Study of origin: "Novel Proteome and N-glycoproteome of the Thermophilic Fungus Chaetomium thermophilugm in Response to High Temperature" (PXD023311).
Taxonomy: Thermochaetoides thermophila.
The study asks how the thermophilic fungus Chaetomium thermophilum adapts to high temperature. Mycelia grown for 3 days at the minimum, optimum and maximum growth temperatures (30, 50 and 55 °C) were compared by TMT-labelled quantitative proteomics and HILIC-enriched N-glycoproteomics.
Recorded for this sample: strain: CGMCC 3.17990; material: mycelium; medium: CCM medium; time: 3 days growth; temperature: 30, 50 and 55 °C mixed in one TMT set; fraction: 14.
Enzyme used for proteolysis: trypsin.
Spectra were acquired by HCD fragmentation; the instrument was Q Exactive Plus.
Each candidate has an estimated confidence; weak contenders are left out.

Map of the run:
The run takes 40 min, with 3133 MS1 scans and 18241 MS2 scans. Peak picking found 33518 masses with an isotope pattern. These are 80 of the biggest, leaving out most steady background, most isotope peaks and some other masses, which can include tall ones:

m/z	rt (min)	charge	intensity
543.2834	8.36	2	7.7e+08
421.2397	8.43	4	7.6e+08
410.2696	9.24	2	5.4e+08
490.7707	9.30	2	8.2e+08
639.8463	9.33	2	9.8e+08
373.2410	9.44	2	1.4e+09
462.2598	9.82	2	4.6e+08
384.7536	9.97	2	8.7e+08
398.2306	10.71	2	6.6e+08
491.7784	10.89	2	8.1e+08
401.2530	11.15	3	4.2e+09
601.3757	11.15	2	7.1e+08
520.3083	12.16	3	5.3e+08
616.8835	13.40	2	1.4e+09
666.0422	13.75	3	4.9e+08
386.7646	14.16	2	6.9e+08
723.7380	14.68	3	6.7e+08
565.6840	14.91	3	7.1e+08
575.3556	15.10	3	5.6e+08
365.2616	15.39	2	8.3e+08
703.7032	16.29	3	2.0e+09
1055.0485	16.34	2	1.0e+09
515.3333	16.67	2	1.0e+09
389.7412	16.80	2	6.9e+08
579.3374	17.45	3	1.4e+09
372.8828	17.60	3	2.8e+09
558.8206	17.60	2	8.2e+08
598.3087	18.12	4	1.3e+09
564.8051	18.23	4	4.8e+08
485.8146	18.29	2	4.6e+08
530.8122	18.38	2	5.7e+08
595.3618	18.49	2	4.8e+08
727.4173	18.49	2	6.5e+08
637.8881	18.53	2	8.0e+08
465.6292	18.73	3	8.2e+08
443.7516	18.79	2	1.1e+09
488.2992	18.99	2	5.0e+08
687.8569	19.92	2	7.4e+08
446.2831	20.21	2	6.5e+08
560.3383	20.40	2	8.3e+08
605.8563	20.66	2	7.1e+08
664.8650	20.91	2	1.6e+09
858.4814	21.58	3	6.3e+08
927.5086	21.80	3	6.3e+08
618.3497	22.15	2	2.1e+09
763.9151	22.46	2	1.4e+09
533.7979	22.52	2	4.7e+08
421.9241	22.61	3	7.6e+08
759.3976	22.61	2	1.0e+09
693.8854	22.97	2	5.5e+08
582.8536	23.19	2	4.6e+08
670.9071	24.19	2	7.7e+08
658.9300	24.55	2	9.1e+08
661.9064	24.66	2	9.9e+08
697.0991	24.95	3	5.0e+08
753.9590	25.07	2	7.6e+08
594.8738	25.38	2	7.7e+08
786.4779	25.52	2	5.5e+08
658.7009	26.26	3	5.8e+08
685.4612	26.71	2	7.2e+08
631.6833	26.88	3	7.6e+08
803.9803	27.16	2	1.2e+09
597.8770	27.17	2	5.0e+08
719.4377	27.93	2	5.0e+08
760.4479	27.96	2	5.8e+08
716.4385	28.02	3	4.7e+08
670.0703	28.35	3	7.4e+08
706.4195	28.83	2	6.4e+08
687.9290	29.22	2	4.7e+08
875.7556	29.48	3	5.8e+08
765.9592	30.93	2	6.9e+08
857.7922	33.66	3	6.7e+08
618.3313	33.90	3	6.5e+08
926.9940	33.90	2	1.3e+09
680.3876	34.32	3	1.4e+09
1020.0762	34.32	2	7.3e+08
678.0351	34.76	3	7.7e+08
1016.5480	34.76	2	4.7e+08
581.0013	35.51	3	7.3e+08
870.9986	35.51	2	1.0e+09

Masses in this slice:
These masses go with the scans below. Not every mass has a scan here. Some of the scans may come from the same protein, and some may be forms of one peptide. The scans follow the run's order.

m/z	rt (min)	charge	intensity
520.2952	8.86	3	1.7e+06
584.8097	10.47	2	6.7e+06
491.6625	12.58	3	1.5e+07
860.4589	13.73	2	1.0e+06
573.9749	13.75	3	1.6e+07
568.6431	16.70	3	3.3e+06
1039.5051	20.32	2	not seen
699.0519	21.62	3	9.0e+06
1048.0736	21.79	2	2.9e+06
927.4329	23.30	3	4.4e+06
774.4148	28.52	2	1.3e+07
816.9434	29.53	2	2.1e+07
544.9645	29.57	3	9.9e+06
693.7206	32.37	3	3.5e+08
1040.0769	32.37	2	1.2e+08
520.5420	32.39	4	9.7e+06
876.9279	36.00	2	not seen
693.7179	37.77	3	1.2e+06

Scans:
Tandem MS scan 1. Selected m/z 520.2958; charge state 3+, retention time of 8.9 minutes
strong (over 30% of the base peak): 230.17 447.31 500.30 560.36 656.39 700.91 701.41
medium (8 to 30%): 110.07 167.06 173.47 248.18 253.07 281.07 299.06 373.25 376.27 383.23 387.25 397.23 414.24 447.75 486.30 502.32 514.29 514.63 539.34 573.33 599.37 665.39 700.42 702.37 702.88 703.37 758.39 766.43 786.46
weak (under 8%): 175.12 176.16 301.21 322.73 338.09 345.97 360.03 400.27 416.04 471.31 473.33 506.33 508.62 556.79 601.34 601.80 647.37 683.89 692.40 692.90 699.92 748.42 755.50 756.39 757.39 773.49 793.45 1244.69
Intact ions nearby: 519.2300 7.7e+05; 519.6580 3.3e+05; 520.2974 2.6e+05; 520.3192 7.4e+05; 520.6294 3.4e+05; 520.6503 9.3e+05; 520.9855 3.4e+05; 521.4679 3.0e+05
Assigned peaks:
ion	m/z
y1	376.27
y2	447.31
y4	766.43
b1	301.21
b2	400.27
b3	471.31
b4	599.37
b5	656.39
b6	793.45
b6²⁺	397.23
b7²⁺	447.75
b8²⁺	556.79
y3-H2O	647.37
y4-H2O	748.42
p-H2O³⁺	514.29
imm H	110.07
cleaved tag	230.17
p-H2O³⁺ iso1	514.63
Leading candidate: [TMT6plex]-AVAQGHTW[Dioxidation]AK[TMT6plex] 90%
From: V-type proton ATPase catalytic subunit A (CTHT_0027860, G0S792, Chaetomium thermophilum)

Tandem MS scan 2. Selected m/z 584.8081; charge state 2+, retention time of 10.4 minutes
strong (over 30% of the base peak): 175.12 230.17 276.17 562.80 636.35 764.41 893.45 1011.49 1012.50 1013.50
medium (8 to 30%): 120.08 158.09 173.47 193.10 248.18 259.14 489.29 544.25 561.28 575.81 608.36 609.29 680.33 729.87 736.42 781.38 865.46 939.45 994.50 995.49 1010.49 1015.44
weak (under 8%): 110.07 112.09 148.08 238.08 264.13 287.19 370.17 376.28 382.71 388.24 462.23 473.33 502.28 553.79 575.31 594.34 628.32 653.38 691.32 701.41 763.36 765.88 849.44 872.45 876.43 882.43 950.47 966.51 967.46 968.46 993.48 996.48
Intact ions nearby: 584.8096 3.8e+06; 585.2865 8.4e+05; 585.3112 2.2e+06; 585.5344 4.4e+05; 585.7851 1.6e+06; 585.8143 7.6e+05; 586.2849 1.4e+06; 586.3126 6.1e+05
Assigned peaks:
ion	m/z
y1	175.12
y2	276.17
y5	680.33
y6	781.38
y7	882.43
b1	287.19
b2	388.24
b3	489.29
b4	636.35
b5	764.41
b6	893.45
b7	994.50
y1-NH3	158.09
y2-NH3	259.14
b6-NH3	876.43
a4	608.36
a5	736.42
a6	865.46
a7	966.51
p-H2O²⁺	575.81
imm R-NH3	112.09
imm F	120.08
cleaved tag	230.17
Leading candidate: [TMT6plex]-GTTFQETR 99%
From: Phospholipid-transporting ATPase (CTHT_0024690, G0S5L6, Chaetomium thermophilum)

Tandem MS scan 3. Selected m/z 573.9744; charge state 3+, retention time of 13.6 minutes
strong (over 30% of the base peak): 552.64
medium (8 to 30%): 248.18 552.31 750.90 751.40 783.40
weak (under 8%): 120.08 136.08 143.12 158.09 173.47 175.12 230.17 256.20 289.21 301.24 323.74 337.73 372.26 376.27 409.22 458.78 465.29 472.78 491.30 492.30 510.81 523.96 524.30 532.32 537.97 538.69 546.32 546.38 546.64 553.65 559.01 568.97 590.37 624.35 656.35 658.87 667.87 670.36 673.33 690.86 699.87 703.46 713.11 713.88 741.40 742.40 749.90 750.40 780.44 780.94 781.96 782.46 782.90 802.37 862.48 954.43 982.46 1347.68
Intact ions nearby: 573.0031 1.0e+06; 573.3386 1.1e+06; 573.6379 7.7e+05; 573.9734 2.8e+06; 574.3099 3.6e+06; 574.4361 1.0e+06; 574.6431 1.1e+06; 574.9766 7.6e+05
Assigned peaks:
ion	m/z
y1	175.12
y3	409.22
y5	673.33
y6	802.37
b2²⁺	337.73
b5²⁺	524.30
b7²⁺	656.35
b8²⁺	699.87
y1-NH3	158.09
y8-CH4SO	982.46
b8-H2O²⁺	690.86
a1	289.21
p-CH4SO³⁺	552.64
imm F	120.08
imm Y	136.08
cleaved tag	230.17
Leading candidate: [TMT6plex]-SK[TMT6plex]PM[Oxidation]EYTSFR 90%
From: Indoleamine 2,3-dioxygenase-like protein (CTHT_0051700, G0SDG5, Chaetomium thermophilum)

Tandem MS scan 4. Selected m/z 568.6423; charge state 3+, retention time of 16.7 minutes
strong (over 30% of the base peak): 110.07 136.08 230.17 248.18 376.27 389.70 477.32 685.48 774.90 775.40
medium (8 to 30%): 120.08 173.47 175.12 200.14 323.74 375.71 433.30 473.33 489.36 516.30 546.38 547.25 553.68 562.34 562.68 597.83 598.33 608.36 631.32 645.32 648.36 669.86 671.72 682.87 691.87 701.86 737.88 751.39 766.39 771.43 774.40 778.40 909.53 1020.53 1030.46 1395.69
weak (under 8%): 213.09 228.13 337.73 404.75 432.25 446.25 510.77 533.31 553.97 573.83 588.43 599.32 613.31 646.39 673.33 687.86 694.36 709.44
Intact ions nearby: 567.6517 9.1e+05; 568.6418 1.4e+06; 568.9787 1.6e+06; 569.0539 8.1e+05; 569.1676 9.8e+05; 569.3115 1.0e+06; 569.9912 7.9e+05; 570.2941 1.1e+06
Relative to scan 3, the neutral mass is about 16.00 Da lighter. The peaks in common include that scan's b2²⁺, y1 and y5. Moved by the same mass, divided by the ion's charge: that scan's b5²⁺ to 516.30, b7²⁺ to 648.36, b8²⁺ to 691.87.
Assigned peaks:
ion	m/z
y1	175.12
y5	673.33
y8	1030.46
y9²⁺	694.36
b2²⁺	337.73
b5²⁺	516.30
b6²⁺	597.83
b7²⁺	648.36
b8²⁺	691.87
b8-H2O²⁺	682.87
imm F	120.08
imm Y	136.08
cleaved tag	230.17
b6²⁺ iso1	598.33
Leading candidate: [TMT6plex]-SK[TMT6plex]PMEYTSFR 99%
From: Indoleamine 2,3-dioxygenase-like protein (CTHT_0051700, G0SDG5, Chaetomium thermophilum)

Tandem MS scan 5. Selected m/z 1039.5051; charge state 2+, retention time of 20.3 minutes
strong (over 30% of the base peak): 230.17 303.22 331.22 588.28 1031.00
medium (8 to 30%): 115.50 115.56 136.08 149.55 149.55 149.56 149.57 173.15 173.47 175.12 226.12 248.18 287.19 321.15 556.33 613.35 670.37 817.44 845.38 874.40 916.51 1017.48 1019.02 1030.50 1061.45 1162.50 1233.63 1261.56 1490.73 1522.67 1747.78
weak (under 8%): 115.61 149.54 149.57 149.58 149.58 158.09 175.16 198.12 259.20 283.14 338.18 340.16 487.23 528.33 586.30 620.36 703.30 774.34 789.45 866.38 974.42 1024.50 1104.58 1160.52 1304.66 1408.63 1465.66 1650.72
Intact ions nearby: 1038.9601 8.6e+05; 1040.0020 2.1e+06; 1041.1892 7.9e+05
Assigned peaks:
ion	m/z
y1	175.12
y2	338.18
y4	588.28
y5	703.30
y6	774.34
y7	845.38
y8	974.42
y9	1061.45
y10	1162.50
y11	1261.56
y12	1408.63
y13	1465.66
y14	1522.67
y16	1747.78
y16²⁺	874.40
b1	331.22
b3	556.33
b4	613.35
b5	670.37
b6	817.44
b7	916.51
b9	1104.58
b10	1233.63
b11	1304.66
b13	1490.73
y1-NH3	158.09
y2-NH3	321.15
a1	303.22
a3	528.33
a6	789.45
p-H2O²⁺	1030.50
p-NH3²⁺	1031.00
internal PQ-CO	198.12
internal PQ	226.12
internal PQG	283.14
internal PQGG	340.16
internal PQGGF	487.23
internal PQGGFV	586.30
imm Y	136.08
cleaved tag	230.17
Leading candidate: [TMT6plex]-TPQGGFVTSEAADSYYR 99%
From: Spermatogenesis-associated protein 20-like TRX domain-containing protein (CTHT_0010970, G0S0R5, Chaetomium thermophilum)

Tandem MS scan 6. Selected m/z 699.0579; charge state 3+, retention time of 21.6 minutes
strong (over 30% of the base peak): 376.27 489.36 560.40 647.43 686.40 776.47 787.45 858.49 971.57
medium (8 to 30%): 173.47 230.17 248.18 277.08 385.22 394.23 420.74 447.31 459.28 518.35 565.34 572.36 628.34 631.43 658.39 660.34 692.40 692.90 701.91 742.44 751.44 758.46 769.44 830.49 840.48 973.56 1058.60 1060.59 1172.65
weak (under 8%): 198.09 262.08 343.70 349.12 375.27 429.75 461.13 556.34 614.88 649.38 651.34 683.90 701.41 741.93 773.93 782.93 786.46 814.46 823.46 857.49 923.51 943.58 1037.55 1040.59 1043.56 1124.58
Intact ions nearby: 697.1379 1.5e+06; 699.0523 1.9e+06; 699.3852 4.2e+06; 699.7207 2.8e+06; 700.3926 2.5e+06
Assigned peaks:
ion	m/z
y1	376.27
y2	489.36
y3	560.40
y4	647.43
y5	776.47
y6	923.51
y7	1037.55
y8	1124.58
b2	459.28
b3	572.36
b4	686.40
b5	787.45
b6	858.49
b7	971.57
b8	1058.60
b9	1172.65
y5-H2O	758.46
y8-CH4SO	1060.59
b5-H2O	769.44
b6-H2O	840.48
b8-H2O	1040.59
a6	830.49
a7	943.58
internal NM[Oxidation]	262.08
internal M[Oxidation]E	277.08
internal SNM[Oxidation]	349.12
cleaved tag	230.17
Leading candidate: [TMT6plex]-TQLNTALSNM[Oxidation]ESALK[TMT6plex] 90%
From: Indoleamine 2,3-dioxygenase-like protein (CTHT_0051700, G0SDG5, Chaetomium thermophilum)

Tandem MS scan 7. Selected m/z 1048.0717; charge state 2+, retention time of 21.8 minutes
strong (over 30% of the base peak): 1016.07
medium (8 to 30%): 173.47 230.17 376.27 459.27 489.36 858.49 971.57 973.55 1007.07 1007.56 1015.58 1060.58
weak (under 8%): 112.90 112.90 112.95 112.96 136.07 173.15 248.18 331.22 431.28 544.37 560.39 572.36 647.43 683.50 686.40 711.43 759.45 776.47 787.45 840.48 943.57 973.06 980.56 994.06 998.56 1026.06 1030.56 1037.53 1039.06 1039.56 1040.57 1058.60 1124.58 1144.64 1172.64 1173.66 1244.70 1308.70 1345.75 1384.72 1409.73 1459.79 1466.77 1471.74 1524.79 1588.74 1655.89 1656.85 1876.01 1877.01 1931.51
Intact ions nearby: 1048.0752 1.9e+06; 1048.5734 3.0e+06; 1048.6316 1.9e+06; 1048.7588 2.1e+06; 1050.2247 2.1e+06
Same neutral mass as scan 6, in a different charge state and at about the same time. Recurring here: scan 6's b8, b9, y1, y2, y3, y4, y5 and y8.
Assigned peaks:
ion	m/z
y1	376.27
y2	489.36
y3	560.39
y4	647.43
y5	776.47
y8	1124.58
y10	1308.70
b1	331.22
b2	459.27
b3	572.36
b4	686.40
b5	787.45
b6	858.49
b7	971.57
b8	1058.60
b9	1172.64
y5-NH3	759.45
y8-CH4SO	1060.58
y9-CH4SO	1173.66
y10-CH4SO	1244.70
y11-CH4SO	1345.75
y12-CH4SO	1459.79
b6-H2O	840.48
b11-CH4SO	1384.72
a2	431.28
a3	544.37
a7	943.57
a9	1144.64
p-CH4SO²⁺	1016.07
p-H2O²⁺	1039.06
p-NH3²⁺	1039.56
cleaved tag	230.17
Leading candidate: [TMT6plex]-TQLNTALSNM[Oxidation]ESALK[TMT6plex] 99%
From: Indoleamine 2,3-dioxygenase-like protein (CTHT_0051700, G0SDG5, Chaetomium thermophilum)

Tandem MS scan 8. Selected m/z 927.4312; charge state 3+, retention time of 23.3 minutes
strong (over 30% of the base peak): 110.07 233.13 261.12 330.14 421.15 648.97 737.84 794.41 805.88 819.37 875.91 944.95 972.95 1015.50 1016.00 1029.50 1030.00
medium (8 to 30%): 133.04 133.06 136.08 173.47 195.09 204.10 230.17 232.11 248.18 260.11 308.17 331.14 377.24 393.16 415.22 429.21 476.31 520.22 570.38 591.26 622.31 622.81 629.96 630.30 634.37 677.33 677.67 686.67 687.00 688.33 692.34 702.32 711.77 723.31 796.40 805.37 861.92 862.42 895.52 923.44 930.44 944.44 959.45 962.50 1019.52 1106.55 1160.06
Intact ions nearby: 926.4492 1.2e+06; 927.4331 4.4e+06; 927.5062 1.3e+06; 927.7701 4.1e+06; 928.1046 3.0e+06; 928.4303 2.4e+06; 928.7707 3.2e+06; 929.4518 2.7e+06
Assigned peaks:
ion	m/z
y1	133.06
y2	204.10
y6	723.31
b1	377.24
b2	476.31
b4	634.37
b5	794.41
b7	962.50
b8	1019.52
b9	1106.55
b10²⁺	622.31
b11²⁺	702.32
b12²⁺	737.84
b13²⁺	819.37
b14²⁺	875.91
b15²⁺	944.44
b16²⁺	972.95
b17²⁺	1029.50
internal LHG	308.17
internal C[Carbamidomethyl]VA	331.14
internal PYC[Carbamidomethyl]	421.15
internal PYC[Carbamidomethyl]V	520.22
internal PYC[Carbamidomethyl]VA	591.26
imm H	110.07
imm C(cam)	133.04
imm Y	136.08
cleaved tag	230.17
b10²⁺ iso1	622.81
b15²⁺ iso1	944.95
b17²⁺ iso1	1030.00
Leading candidate: [TMT6plex]-FVGTC[Carbamidomethyl]PAGSHC[Carbamidomethyl]AYLHGIPYC[Carbamidomethyl]VAN 99%
From: C3H1-type domain-containing protein (CTHT_0018490, G0S2U2, Chaetomium thermophilum)

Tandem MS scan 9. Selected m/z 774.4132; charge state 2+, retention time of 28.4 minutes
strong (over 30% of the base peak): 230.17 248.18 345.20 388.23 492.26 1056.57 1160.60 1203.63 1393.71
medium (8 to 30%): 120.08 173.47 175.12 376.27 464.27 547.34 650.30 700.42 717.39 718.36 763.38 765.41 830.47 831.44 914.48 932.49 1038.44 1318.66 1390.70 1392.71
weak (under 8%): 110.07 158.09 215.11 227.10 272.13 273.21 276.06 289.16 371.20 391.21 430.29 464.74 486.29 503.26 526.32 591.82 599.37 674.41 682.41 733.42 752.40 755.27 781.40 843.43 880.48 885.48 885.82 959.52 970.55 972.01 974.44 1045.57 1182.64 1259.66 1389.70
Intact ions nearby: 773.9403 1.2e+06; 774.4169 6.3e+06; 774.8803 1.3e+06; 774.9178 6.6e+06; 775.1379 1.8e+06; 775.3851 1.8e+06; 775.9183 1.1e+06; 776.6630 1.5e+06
Assigned peaks:
ion	m/z
y1	175.12
y3	289.16
y4	388.23
y5	503.26
y7	717.39
y8	830.47
y9	959.52
y10	1056.57
y11	1203.63
b1	345.20
b2	492.26
b4	718.36
b5	831.44
b6	932.49
b7	1045.57
b8	1160.60
b9	1259.66
y1-NH3	158.09
y2-NH3	215.11
y3-NH3	272.13
y4-NH3	371.20
b6-H2O	914.48
a2	464.27
p-H2O²⁺	765.41
internal PE	227.10
imm F	120.08
cleaved tag	230.17
Leading candidate: [TMT6plex]-DFPELTIDVGGR 99%
From: V-type proton ATPase catalytic subunit A (CTHT_0027860, G0S792, Chaetomium thermophilum)

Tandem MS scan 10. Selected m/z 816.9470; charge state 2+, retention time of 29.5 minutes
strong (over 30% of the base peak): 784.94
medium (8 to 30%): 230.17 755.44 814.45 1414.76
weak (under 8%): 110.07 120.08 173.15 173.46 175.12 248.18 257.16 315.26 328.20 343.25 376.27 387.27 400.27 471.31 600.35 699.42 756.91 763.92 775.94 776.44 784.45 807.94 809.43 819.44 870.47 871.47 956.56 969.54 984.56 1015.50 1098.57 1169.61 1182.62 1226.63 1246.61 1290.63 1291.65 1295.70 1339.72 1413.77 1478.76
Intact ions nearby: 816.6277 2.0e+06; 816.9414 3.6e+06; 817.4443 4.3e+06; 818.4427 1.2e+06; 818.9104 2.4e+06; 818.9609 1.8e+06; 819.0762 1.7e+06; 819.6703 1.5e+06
Assigned peaks:
ion	m/z
y1	175.12
y3	387.27
y7	819.44
y12	1290.63
b1	343.25
b2	400.27
b3	471.31
b4	600.35
b5	699.42
b6	814.45
b7	871.47
b8	984.56
b10	1246.61
y2-NH3	257.16
y7-CH4SO	755.44
y8-CH4SO	870.47
y9-CH4SO	969.54
y10-CH4SO	1098.57
y11-CH4SO	1169.61
y12-CH4SO	1226.63
b10-CH4SO	1182.62
b11-CH4SO	1295.70
a1	315.26
a8	956.56
p-CH4SO²⁺	784.94
p-H2O²⁺	807.94
cleaved tag	230.17
Leading candidate: [TMT6plex]-LGAEVDGIM[Oxidation]DLVR 99%
From: Indoleamine 2,3-dioxygenase-like protein (CTHT_0051700, G0SDG5, Chaetomium thermophilum)

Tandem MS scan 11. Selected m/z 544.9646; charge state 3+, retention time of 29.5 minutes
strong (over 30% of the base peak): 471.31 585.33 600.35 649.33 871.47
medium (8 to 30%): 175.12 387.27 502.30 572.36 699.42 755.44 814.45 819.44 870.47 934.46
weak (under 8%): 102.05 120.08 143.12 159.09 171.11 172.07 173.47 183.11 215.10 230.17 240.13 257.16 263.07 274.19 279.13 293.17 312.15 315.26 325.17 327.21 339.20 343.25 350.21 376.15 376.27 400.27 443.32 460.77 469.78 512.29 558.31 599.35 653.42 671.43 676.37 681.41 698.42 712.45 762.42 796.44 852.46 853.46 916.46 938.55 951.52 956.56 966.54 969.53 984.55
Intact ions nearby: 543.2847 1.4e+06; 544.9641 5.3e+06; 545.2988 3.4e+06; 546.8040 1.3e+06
Same neutral mass as scan 10, at another charge and at about the same time. Recurring here: scan 10's b4, b5, b6, b7, b8, y1, y3 and y7.
Assigned peaks:
ion	m/z
y1	175.12
y2	274.19
y3	387.27
y4	502.30
y5	649.33
y5²⁺	325.17
y6	762.42
y7	819.44
y8	934.46
b1	343.25
b2	400.27
b3	471.31
b4	600.35
b5	699.42
b6	814.45
b7	871.47
b8	984.55
y2-NH3	257.16
y5-CH4SO	585.33
y5-CH4SO²⁺	293.17
y6-CH4SO	698.42
y7-CH4SO	755.44
y8-CH4SO	870.47
y8-H2O	916.46
y9-CH4SO	969.53
b5-H2O	681.41
b6-H2O	796.44
b7-H2O	853.46
b8-H2O	966.54
a1	315.26
a3	443.32
a4	572.36
a5	671.43
a8	956.56
internal GI-CO	143.12
internal GI	171.11
internal VD	215.10
internal M[Oxidation]D	263.07
internal IM[Oxidation]D	376.15
imm E	102.05
cleaved tag	230.17
Leading candidate: [TMT6plex]-LGAEVDGIM[Oxidation]DLVR 99%
From: Indoleamine 2,3-dioxygenase-like protein (CTHT_0051700, G0SDG5, Chaetomium thermophilum)

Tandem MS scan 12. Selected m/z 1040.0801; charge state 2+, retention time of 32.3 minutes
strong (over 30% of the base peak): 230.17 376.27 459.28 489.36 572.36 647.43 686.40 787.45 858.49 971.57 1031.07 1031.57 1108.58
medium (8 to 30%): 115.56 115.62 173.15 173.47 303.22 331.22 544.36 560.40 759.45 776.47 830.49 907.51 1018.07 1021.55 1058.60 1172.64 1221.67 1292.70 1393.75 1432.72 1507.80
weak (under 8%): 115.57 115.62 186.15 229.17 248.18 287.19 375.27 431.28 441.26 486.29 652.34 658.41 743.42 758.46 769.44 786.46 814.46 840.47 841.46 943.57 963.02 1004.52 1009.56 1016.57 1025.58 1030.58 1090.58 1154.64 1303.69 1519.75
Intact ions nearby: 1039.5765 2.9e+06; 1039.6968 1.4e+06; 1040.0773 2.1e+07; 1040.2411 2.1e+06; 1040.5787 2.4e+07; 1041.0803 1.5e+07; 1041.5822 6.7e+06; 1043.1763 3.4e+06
Relative to scan 7, this peptide measures about 15.98 Da lighter. The peaks in common include that scan's b7, b8, b9, y1, y2, y3, y4 and y5. Moved by the same mass: scan 7's y8 to 1108.58, y10 to 1292.70.
Assigned peaks:
ion	m/z
y1	376.27
y2	489.36
y3	560.40
y4	647.43
y5	776.47
y6	907.51
y7	1021.55
y8	1108.58
y9	1221.67
y10	1292.70
y11	1393.75
y12	1507.80
b1	331.22
b2	459.28
b3	572.36
b4	686.40
b5	787.45
b6	858.49
b7	971.57
b8	1058.60
b9	1172.64
b10	1303.69
b11	1432.72
b12	1519.75
y5-H2O	758.46
y7-NH3	1004.52
y8-H2O	1090.58
b2-H2O	441.26
b5-H2O	769.44
b6-H2O	840.47
b6-NH3	841.46
b9-H2O	1154.64
a1	303.22
a2	431.28
a3	544.36
a4	658.41
a5	759.45
a6	830.49
a7	943.57
p-H2O²⁺	1031.07
p-NH3²⁺	1031.57
cleaved tag	230.17
Leading candidate: [TMT6plex]-TQLNTALSNMESALK[TMT6plex] 99%
From: Indoleamine 2,3-dioxygenase-like protein (CTHT_0051700, G0SDG5, Chaetomium thermophilum)

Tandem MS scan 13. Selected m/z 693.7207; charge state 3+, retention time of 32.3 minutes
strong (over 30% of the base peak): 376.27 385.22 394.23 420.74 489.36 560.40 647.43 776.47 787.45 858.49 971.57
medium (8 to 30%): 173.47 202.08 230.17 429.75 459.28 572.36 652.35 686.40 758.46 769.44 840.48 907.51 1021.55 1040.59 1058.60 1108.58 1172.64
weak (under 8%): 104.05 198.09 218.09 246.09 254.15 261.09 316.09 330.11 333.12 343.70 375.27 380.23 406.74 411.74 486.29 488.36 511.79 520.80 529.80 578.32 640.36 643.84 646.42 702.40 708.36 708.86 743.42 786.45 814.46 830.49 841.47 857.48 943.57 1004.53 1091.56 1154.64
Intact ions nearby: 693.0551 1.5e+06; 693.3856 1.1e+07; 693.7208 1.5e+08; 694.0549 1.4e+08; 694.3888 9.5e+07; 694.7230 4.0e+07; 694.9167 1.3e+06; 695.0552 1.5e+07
Same neutral mass as scan 12, at another charge and at about the same time. The peaks in common include scan 12's y1, y2, y3, y4, y5, y6, y7 and y8.
Assigned peaks:
ion	m/z
y1	376.27
y2	489.36
y3	560.40
y4	647.43
y5	776.47
y6	907.51
y7	1021.55
y8	1108.58
b2	459.28
b3	572.36
b4	686.40
b5	787.45
b6	858.49
b7	971.57
b8	1058.60
b9	1172.64
y5-H2O	758.46
y7-NH3	1004.53
y8-NH3	1091.56
b5-H2O	769.44
b6-H2O	840.48
b6-NH3	841.47
b8-H2O	1040.59
b9-H2O	1154.64
a6	830.49
a7	943.57
internal SN	202.08
internal NM-CO	218.09
internal NM	246.09
internal ME	261.09
internal SNM	333.12
imm M	104.05
cleaved tag	230.17
Leading candidate: [TMT6plex]-TQLNTALSNMESALK[TMT6plex] 99%
From: Indoleamine 2,3-dioxygenase-like protein (CTHT_0051700, G0SDG5, Chaetomium thermophilum)

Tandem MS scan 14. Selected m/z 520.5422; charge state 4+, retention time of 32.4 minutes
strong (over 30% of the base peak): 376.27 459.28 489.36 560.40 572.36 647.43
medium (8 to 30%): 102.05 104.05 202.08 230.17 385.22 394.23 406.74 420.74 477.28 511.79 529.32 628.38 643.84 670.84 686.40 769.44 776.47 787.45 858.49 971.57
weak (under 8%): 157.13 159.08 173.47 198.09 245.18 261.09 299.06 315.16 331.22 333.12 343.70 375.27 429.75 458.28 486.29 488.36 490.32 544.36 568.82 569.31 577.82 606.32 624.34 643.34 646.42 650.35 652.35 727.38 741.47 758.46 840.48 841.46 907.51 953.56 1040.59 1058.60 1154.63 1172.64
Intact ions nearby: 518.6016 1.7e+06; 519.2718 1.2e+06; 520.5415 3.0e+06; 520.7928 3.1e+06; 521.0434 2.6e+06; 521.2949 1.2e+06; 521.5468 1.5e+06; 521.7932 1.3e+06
Same neutral mass as scan 13, in a different charge state and at about the same time. Shared peaks include scan 13's b8, b9, y1, y2, y3, y4, y5 and y6.
Assigned peaks:
ion	m/z
y1	376.27
y2	489.36
y2²⁺	245.18
y3	560.40
y4	647.43
y5	776.47
y6	907.51
b1	331.22
b2	459.28
b3	572.36
b4	686.40
b5	787.45
b6	858.49
b7	971.57
b8	1058.60
b9	1172.64
y5-H2O	758.46
b5-H2O	769.44
b6-H2O	840.48
b6-NH3	841.46
b7-H2O	953.56
b8-H2O	1040.59
b9-H2O	1154.63
a3	544.36
internal SA	159.08
internal SN	202.08
internal ME	261.09
internal LSN	315.16
internal SNM	333.12
imm E	102.05
imm M	104.05
cleaved tag	230.17
Leading candidate: [TMT6plex]-TQLNTALSNMESALK[TMT6plex] 99%
From: Indoleamine 2,3-dioxygenase-like protein (CTHT_0051700, G0SDG5, Chaetomium thermophilum)

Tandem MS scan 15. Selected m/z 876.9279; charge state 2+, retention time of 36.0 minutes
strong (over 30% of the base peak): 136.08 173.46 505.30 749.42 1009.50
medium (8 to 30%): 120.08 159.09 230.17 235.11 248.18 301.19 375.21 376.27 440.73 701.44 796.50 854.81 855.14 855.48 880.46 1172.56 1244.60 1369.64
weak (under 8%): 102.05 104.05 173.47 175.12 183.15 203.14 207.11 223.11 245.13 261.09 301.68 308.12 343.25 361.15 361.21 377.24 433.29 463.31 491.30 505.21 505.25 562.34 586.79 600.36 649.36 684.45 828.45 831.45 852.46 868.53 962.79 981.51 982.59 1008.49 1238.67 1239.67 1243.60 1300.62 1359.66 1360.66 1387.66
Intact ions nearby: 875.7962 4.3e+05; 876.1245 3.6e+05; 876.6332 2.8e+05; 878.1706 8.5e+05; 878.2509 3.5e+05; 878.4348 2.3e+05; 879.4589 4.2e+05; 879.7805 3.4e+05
Assigned peaks:
ion	m/z
y2	203.14
b1	377.24
b2	505.30
b4	749.42
b5	880.46
b6	1009.50
b7	1172.56
b8	1243.60
b9	1300.62
b10	1387.66
b10-H2O	1369.64
a5	852.46
a6	981.51
a10	1359.66
internal YA-CO	207.11
internal YA	235.11
internal PF	245.13
internal ME	261.09
internal GSY	308.12
internal PFME	505.21
imm E	102.05
imm M	104.05
imm F	120.08
imm Y	136.08
cleaved tag	230.17
a10 iso1	1360.66
Leading candidate: [TMT6plex]-FQPFMEYAGSYAL 99%
From: Indoleamine 2,3-dioxygenase-like protein (CTHT_0051700, G0SDG5, Chaetomium thermophilum)

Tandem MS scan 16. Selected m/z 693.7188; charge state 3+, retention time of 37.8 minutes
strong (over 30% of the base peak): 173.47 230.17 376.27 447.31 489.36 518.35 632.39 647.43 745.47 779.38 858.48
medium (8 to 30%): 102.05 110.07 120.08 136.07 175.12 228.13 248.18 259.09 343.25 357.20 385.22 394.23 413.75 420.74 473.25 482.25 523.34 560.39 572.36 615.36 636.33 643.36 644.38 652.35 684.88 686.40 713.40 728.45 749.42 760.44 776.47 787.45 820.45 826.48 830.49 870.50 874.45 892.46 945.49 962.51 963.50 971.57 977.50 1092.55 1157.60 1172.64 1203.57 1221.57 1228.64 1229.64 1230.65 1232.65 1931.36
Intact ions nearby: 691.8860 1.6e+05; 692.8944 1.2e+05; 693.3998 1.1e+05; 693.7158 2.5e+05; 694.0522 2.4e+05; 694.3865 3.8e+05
The same neutral mass as scan 14, at another charge, but 5 min later. Shared peaks include scan 14's b6, b7, b9, y1, y2, y3, y4 and y5.
Assigned peaks:
ion	m/z
y1	376.27
y2	489.36
y3	560.39
y4	647.43
y5	776.47
b3	572.36
b4	686.40
b5	787.45
b6	858.48
b7	971.57
b9	1172.64
a6	830.49
imm E	102.05
cleaved tag	230.17
Leading candidate: [TMT6plex]-TQLNTALSNMESALK[TMT6plex] 99%
From: Indoleamine 2,3-dioxygenase-like protein (CTHT_0051700, G0SDG5, Chaetomium thermophilum)

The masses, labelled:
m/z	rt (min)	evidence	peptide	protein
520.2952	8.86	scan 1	[TMT6plex]-AVAQGHTW[Dioxidation]AK[TMT6plex]	V-type proton ATPase catalytic subunit A (G0S792)
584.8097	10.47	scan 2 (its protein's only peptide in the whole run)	[TMT6plex]-GTTFQETR	Phospholipid-transporting ATPase (G0S5L6) (rests on one peptide)
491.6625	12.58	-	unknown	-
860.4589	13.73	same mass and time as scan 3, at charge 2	[TMT6plex]-SK[TMT6plex]PM[Oxidation]EYTSFR	Indoleamine 2,3-dioxygenase-like protein (G0SDG5)
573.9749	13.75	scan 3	[TMT6plex]-SK[TMT6plex]PM[Oxidation]EYTSFR	Indoleamine 2,3-dioxygenase-like protein (G0SDG5)
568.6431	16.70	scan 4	[TMT6plex]-SK[TMT6plex]PMEYTSFR	Indoleamine 2,3-dioxygenase-like protein (G0SDG5)
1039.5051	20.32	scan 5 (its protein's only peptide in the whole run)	[TMT6plex]-TPQGGFVTSEAADSYYR	Spermatogenesis-associated protein 20-like TRX domain-containing protein (G0S0R5) (rests on one peptide)
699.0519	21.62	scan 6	[TMT6plex]-TQLNTALSNM[Oxidation]ESALK[TMT6plex]	Indoleamine 2,3-dioxygenase-like protein (G0SDG5)
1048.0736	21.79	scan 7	[TMT6plex]-TQLNTALSNM[Oxidation]ESALK[TMT6plex]	Indoleamine 2,3-dioxygenase-like protein (G0SDG5)
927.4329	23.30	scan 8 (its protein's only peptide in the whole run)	[TMT6plex]-FVGTC[Carbamidomethyl]PAGSHC[Carbamidomethyl]AYLHGIPYC[Carbamidomethyl]VAN	C3H1-type domain-containing protein (G0S2U2) (rests on one peptide)
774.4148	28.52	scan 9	[TMT6plex]-DFPELTIDVGGR	V-type proton ATPase catalytic subunit A (G0S792)
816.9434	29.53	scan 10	[TMT6plex]-LGAEVDGIM[Oxidation]DLVR	Indoleamine 2,3-dioxygenase-like protein (G0SDG5)
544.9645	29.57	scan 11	[TMT6plex]-LGAEVDGIM[Oxidation]DLVR	Indoleamine 2,3-dioxygenase-like protein (G0SDG5)
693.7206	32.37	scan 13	[TMT6plex]-TQLNTALSNMESALK[TMT6plex]	Indoleamine 2,3-dioxygenase-like protein (G0SDG5)
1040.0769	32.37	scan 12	[TMT6plex]-TQLNTALSNMESALK[TMT6plex]	Indoleamine 2,3-dioxygenase-like protein (G0SDG5)
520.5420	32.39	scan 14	[TMT6plex]-TQLNTALSNMESALK[TMT6plex]	Indoleamine 2,3-dioxygenase-like protein (G0SDG5)
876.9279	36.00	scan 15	[TMT6plex]-FQPFMEYAGSYAL	Indoleamine 2,3-dioxygenase-like protein (G0SDG5)
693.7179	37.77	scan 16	[TMT6plex]-TQLNTALSNMESALK[TMT6plex]	Indoleamine 2,3-dioxygenase-like protein (G0SDG5)

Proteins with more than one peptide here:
- Scans 1 and 9: 2 peptides of V-type proton ATPase catalytic subunit A (CTHT_0027860, G0S792, Chaetomium thermophilum). These scans cover residues 488-499 and 752-761 of its 809 residues.
- Scans 3, 4, 6, 7, 10, 11, 12, 13, 14, 15 and 16: 4 peptides of Indoleamine 2,3-dioxygenase-like protein (CTHT_0051700, G0SDG5, Chaetomium thermophilum). These scans cover residues 151-163, 233-247, 260-269 and 444-456 of its 477 residues.